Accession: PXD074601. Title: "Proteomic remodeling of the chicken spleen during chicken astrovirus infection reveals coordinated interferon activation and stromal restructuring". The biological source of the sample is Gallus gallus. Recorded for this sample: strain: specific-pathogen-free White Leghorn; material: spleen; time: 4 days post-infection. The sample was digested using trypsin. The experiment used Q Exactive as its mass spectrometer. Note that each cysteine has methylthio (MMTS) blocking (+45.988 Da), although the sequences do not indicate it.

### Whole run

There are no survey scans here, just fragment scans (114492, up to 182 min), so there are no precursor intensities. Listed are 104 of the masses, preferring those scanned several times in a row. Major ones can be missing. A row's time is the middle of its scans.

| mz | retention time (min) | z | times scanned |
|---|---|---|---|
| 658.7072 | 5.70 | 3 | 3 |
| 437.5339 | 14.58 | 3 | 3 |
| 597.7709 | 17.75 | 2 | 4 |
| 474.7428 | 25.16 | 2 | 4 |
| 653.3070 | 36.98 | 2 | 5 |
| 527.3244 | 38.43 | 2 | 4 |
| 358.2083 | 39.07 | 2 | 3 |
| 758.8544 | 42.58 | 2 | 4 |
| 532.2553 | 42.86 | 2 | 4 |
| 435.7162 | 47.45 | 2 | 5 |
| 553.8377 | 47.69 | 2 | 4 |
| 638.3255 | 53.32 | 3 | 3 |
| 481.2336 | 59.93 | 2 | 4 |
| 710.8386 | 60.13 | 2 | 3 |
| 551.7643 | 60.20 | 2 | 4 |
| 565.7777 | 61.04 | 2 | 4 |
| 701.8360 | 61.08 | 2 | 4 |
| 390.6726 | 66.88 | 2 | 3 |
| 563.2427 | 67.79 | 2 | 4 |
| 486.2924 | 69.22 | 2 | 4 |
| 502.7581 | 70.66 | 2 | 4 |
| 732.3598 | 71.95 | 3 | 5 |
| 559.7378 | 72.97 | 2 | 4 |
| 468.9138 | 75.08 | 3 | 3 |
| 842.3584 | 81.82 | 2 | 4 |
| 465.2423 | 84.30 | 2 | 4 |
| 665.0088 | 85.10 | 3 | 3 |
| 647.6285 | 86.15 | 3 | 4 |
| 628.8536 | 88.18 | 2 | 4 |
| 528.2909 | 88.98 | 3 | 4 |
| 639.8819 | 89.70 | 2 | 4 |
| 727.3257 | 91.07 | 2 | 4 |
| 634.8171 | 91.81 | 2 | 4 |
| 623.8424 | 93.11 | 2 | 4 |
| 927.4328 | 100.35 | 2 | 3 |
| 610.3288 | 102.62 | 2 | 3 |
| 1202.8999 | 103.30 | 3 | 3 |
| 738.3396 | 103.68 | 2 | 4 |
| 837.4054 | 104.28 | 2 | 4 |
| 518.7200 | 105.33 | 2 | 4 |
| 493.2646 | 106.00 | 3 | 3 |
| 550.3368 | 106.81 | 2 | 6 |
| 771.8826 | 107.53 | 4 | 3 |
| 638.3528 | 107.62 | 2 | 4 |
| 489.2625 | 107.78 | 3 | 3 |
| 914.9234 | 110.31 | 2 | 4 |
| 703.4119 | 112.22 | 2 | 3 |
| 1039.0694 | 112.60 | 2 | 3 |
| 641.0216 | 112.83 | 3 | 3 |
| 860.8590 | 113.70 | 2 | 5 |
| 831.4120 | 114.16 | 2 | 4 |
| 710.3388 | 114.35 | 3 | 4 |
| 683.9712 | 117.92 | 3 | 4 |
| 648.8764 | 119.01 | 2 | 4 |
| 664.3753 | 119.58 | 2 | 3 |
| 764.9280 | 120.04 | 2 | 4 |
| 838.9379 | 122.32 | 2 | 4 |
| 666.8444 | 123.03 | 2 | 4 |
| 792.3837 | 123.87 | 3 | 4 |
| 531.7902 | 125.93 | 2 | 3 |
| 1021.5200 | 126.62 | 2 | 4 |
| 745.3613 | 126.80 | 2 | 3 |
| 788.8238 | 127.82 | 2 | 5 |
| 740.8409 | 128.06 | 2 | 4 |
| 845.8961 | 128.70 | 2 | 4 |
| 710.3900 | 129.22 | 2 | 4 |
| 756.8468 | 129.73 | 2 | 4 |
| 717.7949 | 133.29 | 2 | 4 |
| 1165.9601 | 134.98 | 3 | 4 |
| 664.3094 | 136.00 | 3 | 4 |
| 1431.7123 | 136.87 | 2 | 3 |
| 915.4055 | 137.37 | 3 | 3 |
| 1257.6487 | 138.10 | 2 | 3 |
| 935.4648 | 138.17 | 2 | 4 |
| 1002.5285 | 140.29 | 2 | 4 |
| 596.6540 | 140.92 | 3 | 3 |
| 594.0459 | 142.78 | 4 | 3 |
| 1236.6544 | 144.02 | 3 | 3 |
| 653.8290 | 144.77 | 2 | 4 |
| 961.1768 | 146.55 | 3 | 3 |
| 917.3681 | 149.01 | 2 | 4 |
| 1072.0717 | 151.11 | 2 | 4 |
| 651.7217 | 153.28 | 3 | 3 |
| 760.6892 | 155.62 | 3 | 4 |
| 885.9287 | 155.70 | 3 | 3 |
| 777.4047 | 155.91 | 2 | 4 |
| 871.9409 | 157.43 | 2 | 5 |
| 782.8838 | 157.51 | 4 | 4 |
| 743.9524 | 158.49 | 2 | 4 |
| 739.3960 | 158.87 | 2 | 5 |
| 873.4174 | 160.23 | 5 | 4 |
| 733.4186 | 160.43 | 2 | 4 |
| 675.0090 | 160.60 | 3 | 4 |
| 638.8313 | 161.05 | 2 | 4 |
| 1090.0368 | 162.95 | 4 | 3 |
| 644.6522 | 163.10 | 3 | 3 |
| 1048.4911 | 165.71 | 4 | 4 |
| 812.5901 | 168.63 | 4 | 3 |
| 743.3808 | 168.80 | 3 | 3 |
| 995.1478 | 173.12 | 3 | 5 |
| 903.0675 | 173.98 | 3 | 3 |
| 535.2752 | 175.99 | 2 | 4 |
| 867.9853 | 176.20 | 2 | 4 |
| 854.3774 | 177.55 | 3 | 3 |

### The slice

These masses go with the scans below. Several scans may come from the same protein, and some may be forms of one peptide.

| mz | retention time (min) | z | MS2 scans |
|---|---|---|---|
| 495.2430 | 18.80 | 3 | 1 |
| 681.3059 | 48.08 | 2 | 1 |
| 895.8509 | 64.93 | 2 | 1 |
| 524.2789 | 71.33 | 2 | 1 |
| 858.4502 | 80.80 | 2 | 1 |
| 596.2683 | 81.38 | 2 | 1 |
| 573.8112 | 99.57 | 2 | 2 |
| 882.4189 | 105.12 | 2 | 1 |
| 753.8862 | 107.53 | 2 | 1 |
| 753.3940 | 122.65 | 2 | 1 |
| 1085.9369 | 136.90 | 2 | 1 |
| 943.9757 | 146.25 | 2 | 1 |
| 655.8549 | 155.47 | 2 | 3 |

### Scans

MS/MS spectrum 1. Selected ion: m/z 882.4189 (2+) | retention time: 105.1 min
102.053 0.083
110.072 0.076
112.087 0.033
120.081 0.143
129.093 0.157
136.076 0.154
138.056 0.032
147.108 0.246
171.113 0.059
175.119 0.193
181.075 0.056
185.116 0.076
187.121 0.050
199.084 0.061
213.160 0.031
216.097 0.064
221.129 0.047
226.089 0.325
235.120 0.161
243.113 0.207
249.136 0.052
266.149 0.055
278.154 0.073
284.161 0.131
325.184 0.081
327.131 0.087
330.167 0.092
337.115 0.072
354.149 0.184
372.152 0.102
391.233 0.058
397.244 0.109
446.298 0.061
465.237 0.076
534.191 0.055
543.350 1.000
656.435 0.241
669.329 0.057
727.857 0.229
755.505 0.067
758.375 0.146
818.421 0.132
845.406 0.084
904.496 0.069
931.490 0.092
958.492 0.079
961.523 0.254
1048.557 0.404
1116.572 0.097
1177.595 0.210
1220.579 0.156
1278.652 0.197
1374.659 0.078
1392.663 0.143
Marked peaks:
446.298,y4
543.350,y5
656.435,y6
755.505,y7
904.496,y8
961.523,y9
1048.557,y10
1177.595,y11
1278.652,y12
372.152,b3
216.097,a2
266.149,internal PSV-H2O
284.161,internal PSV
397.244,internal VLPS
Candidates, best first:
* ENQNTESGCVLPSVIK, probability 0.99

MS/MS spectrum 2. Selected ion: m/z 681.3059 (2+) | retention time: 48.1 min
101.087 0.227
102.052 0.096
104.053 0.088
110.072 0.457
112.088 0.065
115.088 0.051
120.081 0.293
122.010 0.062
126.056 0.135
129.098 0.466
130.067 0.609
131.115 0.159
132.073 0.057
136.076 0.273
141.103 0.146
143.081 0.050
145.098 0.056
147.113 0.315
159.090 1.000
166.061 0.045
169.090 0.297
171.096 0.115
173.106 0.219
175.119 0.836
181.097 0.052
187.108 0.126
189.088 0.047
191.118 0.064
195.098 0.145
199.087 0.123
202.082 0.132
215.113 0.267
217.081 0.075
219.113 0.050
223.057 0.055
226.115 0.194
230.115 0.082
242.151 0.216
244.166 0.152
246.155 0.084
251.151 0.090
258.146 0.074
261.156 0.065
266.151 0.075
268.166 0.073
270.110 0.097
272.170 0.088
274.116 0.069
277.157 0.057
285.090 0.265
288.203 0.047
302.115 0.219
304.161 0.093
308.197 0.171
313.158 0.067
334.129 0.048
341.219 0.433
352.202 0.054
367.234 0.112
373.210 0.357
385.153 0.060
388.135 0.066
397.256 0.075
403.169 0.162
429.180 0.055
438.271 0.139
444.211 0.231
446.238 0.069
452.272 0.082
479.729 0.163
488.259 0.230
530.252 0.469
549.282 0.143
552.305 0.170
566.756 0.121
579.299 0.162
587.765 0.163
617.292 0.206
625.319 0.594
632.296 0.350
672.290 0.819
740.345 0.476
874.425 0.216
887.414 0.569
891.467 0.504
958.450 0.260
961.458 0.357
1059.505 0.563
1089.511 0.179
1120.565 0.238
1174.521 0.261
Marked peaks:
175.119,y1
246.155,y2
488.259,y4
625.319,y5
313.158,y5(2+)
740.345,y6
887.414,y7
444.211,y7(2+)
958.450,y8
479.729,y8(2+)
1059.505,y9
530.252,y9(2+)
1174.521,y10
587.765,y10(2+)
302.115,b2
385.153,b3-H2O
274.116,a2
672.290,p-NH3(2+)
189.088,internal DT-CO
191.118,internal AF-CO
217.081,internal DT
219.113,internal AF
110.072,imm(H)
112.088,imm(R-NH3)
120.081,imm(F)
159.090,imm(W)
Candidates, best first:
* WDTAFDHNQAR with an M+1 precursor, probability 0.99

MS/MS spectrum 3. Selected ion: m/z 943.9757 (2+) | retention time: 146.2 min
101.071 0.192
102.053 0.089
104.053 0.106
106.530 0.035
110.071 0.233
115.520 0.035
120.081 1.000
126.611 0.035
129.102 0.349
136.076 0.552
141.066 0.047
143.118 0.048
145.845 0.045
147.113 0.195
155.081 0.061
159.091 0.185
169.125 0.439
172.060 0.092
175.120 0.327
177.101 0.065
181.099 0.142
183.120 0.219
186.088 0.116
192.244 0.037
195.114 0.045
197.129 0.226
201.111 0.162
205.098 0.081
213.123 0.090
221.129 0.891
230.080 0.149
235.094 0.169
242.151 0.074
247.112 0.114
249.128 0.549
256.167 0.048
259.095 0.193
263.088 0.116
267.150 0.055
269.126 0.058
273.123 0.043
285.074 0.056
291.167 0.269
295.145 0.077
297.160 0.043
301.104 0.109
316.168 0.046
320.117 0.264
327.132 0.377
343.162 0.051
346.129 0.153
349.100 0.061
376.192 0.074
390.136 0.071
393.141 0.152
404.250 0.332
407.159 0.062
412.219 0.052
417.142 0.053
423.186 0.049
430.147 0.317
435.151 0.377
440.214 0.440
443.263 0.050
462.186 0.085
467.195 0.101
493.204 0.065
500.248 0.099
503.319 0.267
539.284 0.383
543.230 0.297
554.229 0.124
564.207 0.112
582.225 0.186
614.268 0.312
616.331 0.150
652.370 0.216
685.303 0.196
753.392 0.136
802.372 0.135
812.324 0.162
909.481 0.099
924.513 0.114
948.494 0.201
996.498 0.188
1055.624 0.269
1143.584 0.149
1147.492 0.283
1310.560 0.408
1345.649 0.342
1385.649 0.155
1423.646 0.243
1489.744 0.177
Marked peaks:
147.113,y1
291.167,y3
404.250,y4
503.319,y5
1055.624,y10
1489.744,y14
249.128,b2
129.102,y1-H2O
924.513,y9-H2O
812.324,b7-H2O
221.129,a2
327.132,internal PND
343.162,internal NDI
435.151,internal FGDD
440.214,internal IPND
467.195,internal FFGD
539.284,internal PNDIV
652.370,internal PNDIVI
120.081,imm(F)
Candidates, best first:
* TFFGDDFIPNDIVIGSK with an M+2 precursor, probability 0.90

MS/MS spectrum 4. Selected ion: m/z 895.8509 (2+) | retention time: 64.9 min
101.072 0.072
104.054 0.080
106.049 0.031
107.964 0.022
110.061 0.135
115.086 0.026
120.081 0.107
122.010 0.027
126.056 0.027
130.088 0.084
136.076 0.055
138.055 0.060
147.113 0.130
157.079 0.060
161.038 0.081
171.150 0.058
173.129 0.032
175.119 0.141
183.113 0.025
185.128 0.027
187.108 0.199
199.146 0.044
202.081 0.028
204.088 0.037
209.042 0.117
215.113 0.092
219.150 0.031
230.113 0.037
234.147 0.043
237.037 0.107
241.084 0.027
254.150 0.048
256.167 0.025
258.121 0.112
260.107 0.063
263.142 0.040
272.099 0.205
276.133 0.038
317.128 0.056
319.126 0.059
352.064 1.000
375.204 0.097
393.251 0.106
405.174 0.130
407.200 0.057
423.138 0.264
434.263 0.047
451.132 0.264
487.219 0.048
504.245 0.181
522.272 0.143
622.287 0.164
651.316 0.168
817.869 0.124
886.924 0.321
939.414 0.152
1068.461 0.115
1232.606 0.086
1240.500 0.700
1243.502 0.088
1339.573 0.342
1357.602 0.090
Marked peaks:
147.113,y1
407.200,y3
622.287,y5
939.414,y8
1068.461,y9
1240.500,y11
1339.573,y12
237.037,b2
352.064,b3
451.132,b4
130.088,y1-NH3
209.042,a2
423.138,a4
171.150,internal VV-CO
199.146,internal VV
256.167,internal VVG
260.107,internal QM
101.072,imm(Q)
104.054,imm(M)
Candidates, best first:
* SCDVVGDESTESQMEK with an M+1 precursor, probability 0.99

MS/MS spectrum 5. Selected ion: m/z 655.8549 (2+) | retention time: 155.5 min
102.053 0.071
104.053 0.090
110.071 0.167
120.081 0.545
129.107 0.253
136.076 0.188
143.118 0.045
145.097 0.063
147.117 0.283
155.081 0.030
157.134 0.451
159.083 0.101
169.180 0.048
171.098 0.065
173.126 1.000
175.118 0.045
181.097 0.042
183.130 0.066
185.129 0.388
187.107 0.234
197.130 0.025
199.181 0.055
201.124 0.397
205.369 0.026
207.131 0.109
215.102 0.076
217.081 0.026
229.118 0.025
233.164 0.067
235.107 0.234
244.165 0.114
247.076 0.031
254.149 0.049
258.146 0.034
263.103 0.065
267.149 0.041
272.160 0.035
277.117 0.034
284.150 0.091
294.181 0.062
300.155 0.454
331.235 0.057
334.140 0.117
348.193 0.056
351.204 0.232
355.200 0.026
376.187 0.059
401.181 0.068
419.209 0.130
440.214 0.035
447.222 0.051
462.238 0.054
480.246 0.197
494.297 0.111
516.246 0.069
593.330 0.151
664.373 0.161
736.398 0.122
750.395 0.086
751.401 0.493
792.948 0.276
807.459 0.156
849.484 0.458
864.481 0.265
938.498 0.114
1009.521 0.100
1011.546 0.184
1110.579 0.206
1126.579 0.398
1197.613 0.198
Marked peaks:
294.181,y2
351.204,y3
480.246,y4
593.330,y5
664.373,y6
751.401,y7
864.481,y8
1011.546,y9
1126.579,y10
1197.613,y11
185.129,b2
300.155,b3
447.222,b4
462.238,y4-H2O
157.134,a2
272.160,a3
334.140,internal ADF
348.193,internal FLS
376.187,internal DFL
102.053,imm(E)
120.081,imm(F)
Candidates, best first:
* IADFLSALEGFK, probability 0.99
Probably co-isolated: TVTAMDVVYALK [z=2] - b2 201.124, y3 331.235, y4 494.297, y7 807.459, y8 938.498

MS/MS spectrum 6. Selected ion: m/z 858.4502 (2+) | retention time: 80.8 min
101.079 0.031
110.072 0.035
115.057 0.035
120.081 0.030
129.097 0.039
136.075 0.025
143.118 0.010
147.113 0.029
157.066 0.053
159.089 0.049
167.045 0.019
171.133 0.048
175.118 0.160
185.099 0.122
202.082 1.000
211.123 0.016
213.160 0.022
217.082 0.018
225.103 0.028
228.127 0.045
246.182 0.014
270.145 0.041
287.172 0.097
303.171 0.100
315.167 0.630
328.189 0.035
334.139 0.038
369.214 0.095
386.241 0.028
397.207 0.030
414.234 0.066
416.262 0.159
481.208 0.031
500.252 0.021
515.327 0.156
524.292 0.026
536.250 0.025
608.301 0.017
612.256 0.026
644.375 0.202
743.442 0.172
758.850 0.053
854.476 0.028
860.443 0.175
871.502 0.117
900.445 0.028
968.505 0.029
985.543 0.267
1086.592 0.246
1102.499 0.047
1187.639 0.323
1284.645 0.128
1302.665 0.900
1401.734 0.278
Marked peaks:
175.118,y1
416.262,y3
515.327,y4
644.375,y5
743.442,y6
871.502,y7
985.543,y8
1086.592,y9
1187.639,y10
1302.665,y11
1401.734,y12
202.082,b2
315.167,b3
414.234,b4
854.476,y7-NH3
1284.645,y11-H2O
397.207,b4-NH3
287.172,a3
386.241,a4
213.160,internal LV
217.082,internal DT
328.189,internal LVD
Candidates, best first:
* SNLVDTTNQVEVLQR, probability 0.99

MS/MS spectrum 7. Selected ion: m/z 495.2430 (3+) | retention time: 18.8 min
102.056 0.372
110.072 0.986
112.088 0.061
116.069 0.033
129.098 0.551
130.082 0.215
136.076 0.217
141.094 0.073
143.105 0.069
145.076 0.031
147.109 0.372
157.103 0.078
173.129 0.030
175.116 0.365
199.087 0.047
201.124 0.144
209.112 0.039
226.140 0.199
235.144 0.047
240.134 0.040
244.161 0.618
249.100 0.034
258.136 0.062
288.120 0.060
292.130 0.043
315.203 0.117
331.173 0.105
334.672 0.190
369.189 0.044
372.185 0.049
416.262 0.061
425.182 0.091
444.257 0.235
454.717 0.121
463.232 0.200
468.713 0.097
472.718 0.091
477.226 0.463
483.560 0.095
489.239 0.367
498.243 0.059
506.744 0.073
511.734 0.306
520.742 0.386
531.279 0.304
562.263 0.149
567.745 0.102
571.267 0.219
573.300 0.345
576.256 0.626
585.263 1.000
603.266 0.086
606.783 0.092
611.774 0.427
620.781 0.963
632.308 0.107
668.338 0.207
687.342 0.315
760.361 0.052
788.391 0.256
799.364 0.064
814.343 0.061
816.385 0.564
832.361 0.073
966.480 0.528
Marked peaks:
315.203,y3
531.279,y5
668.338,y6
334.672,y6(2+)
331.173,b3
444.257,b4
573.300,b5
687.342,b6
816.385,b7
477.226,b8(2+)
520.742,b9(2+)
585.263,b10(2+)
620.781,b11(2+)
799.364,b7-NH3
468.713,b8-NH3(2+)
511.734,b9-H2O(2+)
576.256,b10-H2O(2+)
611.774,b11-H2O(2+)
416.262,a4
788.391,a7
489.239,p-H2O(3+)
173.129,internal SL-CO
201.124,internal SL
288.120,internal SEA
425.182,internal HSEA
102.056,imm(E)
110.072,imm(H)
112.088,imm(R-NH3)
Candidates, best first:
* RSSLENEHSEAPK, probability 0.99

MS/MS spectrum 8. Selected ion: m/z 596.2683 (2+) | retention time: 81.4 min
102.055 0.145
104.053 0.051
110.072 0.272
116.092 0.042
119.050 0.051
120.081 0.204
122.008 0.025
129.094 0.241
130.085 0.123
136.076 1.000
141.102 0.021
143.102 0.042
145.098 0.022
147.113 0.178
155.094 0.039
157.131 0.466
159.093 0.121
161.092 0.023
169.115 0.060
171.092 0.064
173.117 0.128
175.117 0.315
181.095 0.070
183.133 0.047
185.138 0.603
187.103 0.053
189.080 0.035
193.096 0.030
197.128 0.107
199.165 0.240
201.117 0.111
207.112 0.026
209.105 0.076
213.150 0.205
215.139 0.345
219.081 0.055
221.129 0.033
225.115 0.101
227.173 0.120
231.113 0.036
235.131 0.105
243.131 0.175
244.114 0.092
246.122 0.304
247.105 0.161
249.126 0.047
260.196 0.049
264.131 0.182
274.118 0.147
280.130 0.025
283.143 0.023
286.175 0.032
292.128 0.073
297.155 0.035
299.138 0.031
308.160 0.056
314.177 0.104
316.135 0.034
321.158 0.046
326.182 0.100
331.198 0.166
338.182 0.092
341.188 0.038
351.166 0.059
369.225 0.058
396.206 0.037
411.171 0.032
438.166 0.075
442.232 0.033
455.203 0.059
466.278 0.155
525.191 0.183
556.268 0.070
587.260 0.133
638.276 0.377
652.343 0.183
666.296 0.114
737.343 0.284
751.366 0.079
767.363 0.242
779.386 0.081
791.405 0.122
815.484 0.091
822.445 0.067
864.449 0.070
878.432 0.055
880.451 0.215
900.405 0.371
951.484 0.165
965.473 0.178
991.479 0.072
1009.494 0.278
Marked peaks:
175.117,y1
525.191,y4
638.276,y5
737.343,y6
900.405,y7
292.128,b2
274.118,b2-H2O
438.166,b3-NH3
264.131,a2
587.260,p-H2O(2+)
136.076,imm(Y)
Candidates, best first:
* QYYVLCNSR, probability 0.99

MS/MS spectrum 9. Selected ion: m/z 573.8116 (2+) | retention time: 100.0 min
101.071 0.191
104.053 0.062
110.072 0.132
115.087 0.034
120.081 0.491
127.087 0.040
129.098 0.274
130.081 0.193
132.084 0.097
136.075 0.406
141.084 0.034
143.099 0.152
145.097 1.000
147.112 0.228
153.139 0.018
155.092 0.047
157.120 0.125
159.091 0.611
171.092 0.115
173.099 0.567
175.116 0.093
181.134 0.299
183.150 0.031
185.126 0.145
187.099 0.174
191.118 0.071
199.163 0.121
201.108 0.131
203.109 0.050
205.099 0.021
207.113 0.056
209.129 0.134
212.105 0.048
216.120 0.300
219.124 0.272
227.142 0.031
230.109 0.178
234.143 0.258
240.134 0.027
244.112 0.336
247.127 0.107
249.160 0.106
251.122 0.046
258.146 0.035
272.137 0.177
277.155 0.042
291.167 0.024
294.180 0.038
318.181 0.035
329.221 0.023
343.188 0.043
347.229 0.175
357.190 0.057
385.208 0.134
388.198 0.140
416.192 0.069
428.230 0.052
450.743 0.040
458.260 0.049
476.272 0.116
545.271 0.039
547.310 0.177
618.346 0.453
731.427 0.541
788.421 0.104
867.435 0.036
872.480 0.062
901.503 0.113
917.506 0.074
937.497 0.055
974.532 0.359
Marked peaks:
147.112,y1
234.143,y2
347.229,y3
476.272,y4
547.310,y5
618.346,y6
731.427,y7
917.506,y8
974.532,y9
416.192,b4
329.221,y3-H2O
458.260,y4-H2O
450.743,y8-NH3(2+)
212.105,b3-H2O
145.097,a2
388.198,a4
357.190,internal GWL
385.208,internal LAAE
428.230,internal AGWL
159.091,imm(W)
Candidates, best first:
* TAGWLAAELSK, probability 0.99

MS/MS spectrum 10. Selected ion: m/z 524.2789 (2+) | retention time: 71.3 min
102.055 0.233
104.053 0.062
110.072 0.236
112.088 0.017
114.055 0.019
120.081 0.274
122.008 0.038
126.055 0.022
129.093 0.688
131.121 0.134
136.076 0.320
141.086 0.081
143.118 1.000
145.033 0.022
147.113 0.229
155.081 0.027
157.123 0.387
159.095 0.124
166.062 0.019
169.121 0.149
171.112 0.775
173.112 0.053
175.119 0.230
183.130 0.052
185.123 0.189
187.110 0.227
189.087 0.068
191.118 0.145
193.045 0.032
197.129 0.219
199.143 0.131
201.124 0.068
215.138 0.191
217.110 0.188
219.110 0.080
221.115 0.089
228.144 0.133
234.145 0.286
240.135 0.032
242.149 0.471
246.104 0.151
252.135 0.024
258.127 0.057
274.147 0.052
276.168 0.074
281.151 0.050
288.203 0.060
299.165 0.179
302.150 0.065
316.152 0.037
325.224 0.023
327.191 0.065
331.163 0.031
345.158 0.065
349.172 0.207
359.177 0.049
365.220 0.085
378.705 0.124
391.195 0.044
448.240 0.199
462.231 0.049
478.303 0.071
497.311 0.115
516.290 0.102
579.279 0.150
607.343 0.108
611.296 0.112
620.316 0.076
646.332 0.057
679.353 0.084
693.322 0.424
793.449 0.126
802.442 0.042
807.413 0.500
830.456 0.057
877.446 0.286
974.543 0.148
Marked peaks:
147.113,y1
234.145,y2
349.172,y3
448.240,y4
579.279,y5
693.322,y6
877.446,y8
171.112,b2
242.149,b3
331.163,y3-H2O
143.118,a2
345.158,internal NMV
359.177,internal INM
104.053,imm(M)
Candidates, best first:
* GLAINMVDSK, probability 0.99

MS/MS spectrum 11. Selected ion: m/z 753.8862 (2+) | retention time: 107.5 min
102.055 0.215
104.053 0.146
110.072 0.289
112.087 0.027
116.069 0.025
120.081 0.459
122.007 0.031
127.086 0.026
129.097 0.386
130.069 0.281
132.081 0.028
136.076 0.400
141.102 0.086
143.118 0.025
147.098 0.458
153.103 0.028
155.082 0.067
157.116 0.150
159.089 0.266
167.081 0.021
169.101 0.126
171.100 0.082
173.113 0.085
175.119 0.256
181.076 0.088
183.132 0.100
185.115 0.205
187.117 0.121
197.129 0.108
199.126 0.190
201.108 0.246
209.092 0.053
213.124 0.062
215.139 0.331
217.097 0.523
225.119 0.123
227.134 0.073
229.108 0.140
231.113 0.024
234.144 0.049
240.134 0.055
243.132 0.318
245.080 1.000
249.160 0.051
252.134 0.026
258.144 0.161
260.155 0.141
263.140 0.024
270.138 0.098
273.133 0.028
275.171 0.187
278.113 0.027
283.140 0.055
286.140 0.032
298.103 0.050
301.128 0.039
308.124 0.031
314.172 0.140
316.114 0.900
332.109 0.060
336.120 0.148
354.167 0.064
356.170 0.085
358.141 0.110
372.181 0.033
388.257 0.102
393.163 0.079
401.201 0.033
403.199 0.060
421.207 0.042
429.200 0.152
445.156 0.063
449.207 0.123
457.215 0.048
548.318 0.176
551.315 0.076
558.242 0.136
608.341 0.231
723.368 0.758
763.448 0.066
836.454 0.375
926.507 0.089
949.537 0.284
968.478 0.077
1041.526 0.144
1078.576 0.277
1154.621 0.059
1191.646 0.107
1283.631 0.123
Marked peaks:
275.171,y2
388.257,y3
551.315,y4
608.341,y5
723.368,y6
836.454,y7
949.537,y8
1078.576,y9
245.080,b2
316.114,b3
429.200,b4
558.242,b5
258.144,y2-NH3
298.103,b3-H2O
401.201,a4
286.140,internal IN(deam)G
314.172,internal EAL
336.120,internal N(deam)GY
449.207,internal IN(deam)GY
102.055,imm(E)
136.076,imm(Y)
Candidates, best first:
* DEALELIN(deam)GYIQK, probability 0.99

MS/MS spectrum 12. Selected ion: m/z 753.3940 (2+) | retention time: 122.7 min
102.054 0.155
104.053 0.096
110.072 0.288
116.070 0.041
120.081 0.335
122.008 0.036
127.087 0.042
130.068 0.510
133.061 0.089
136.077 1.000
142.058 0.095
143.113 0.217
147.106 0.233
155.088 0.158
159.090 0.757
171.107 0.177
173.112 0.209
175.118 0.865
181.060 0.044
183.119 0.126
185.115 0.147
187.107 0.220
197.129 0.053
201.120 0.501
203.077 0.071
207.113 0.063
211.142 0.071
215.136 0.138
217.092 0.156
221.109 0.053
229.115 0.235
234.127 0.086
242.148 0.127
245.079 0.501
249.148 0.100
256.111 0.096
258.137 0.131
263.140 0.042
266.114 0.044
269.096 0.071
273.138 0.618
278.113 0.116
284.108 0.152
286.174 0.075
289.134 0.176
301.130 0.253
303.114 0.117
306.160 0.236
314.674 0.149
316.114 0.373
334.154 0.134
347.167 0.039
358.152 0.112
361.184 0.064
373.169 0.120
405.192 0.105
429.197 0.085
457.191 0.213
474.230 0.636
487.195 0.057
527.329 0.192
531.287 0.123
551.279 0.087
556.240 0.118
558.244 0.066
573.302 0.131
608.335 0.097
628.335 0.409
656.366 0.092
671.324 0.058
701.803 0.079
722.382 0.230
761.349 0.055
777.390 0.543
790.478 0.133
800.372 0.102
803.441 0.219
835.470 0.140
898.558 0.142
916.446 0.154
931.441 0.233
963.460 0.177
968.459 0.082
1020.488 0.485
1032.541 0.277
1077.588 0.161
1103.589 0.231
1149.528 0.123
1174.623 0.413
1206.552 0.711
Compared with scan 11, the neutral mass is about 0.98 Da lighter. The peaks in common include scan 11's b2, b3, b4, b5 and y5. Moved by the same mass: scan 11's y6 to 722.382, y7 to 835.470, y9 to 1077.588.
Marked peaks:
608.335,y5
722.382,y6
835.470,y7
1077.588,y9
245.079,b2
316.114,b3
429.197,b4
558.244,b5
671.324,b6
102.054,imm(E)
136.077,imm(Y)
Candidates, best first:
* DEALELINGYIQK, probability 0.90
Probably co-isolated: NWGEGWGFVPSDR [z=2] - y1 175.118, b2 301.130, b3 358.152, y4 474.230, b4 487.195, y5 573.302, y7 777.390, y9 1020.488, y10 1149.528, y11 1206.552

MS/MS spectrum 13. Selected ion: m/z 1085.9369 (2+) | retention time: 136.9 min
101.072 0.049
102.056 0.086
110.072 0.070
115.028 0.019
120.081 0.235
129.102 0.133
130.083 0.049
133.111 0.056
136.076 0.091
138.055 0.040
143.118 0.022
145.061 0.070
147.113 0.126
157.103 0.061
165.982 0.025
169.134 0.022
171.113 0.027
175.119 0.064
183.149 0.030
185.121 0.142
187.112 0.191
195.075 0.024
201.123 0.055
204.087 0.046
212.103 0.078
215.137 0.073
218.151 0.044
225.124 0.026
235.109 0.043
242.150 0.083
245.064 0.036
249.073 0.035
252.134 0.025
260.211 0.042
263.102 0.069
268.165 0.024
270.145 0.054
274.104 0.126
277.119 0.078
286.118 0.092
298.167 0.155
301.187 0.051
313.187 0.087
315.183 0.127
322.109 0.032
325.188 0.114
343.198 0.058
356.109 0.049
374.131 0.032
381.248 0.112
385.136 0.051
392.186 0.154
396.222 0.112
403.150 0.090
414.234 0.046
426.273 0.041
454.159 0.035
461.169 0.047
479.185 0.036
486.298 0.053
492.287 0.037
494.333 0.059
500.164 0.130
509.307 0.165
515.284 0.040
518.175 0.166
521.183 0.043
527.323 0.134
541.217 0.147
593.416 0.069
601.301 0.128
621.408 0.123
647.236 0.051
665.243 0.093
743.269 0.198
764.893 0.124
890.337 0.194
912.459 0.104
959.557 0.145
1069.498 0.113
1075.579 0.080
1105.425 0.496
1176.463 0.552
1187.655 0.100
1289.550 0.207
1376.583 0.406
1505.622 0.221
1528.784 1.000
Marked peaks:
147.113,y1
218.151,y2
541.217,y5
743.269,y7
890.337,y8
1105.425,y10
1176.463,y11
1289.550,y12
1376.583,y13
1505.622,y14
145.061,b2
274.104,b3
403.150,b4
518.175,b5
665.243,b6
129.102,y1-H2O
201.123,y2-NH3
385.136,b4-H2O
500.164,b5-H2O
647.236,b6-H2O
101.072,imm(Q)
102.056,imm(E)
120.081,imm(F)
Candidates, best first:
* SGEEDFESLASQFSDCSSAK with an M+1 precursor, probability 0.99

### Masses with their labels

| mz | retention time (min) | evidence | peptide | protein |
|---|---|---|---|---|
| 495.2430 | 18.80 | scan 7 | RSSLENEHSEAPK | MSH6 |
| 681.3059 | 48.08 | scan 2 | WDTAFDHNQAR with an M+1 precursor | MSH6 |
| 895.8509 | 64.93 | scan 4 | SCDVVGDESTESQMEK with an M+1 precursor | M6PR |
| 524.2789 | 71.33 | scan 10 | GLAINMVDSK | DDX19 |
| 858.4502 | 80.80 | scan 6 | SNLVDTTNQVEVLQR | DDX19 |
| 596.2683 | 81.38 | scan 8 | QYYVLCNSR | DDX19 |
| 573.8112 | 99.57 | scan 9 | TAGWLAAELSK | DDX19 |
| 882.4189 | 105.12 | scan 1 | ENQNTESGCVLPSVIK | MSH6 |
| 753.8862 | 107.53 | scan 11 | DEALELIN(deam)GYIQK | PIN1 |
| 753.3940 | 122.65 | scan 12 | DEALELINGYIQK | PIN1 |
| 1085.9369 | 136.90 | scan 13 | SGEEDFESLASQFSDCSSAK with an M+1 precursor | PIN1 |
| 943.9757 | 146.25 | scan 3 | TFFGDDFIPNDIVIGSK with an M+2 precursor | MSH6 |
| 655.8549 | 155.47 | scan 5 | IADFLSALEGFK | MSH6 |

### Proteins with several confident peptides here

- Scans 1, 2, 3, 5 and 7: 5 peptides of DNA mismatch repair protein Msh6 (MSH6, E1BYJ2). These scans cover residues 293-305, 622-637, 832-843, 889-899 and 1080-1096 of its 1337 residues.
- Scans 6, 8, 9 and 10: 4 peptides of RNA helicase (DDX19, A0A8V0ZEN5). These scans cover residues 68-82, 310-318, 346-356 and 438-447 of its 480 residues.
- Scans 11, 12 and 13: 2 peptides of Peptidyl-prolyl cis-trans isomerase (PIN1, A0A8V0XE39). These scans cover residues 115-127 and 130-149 of its 195 residues.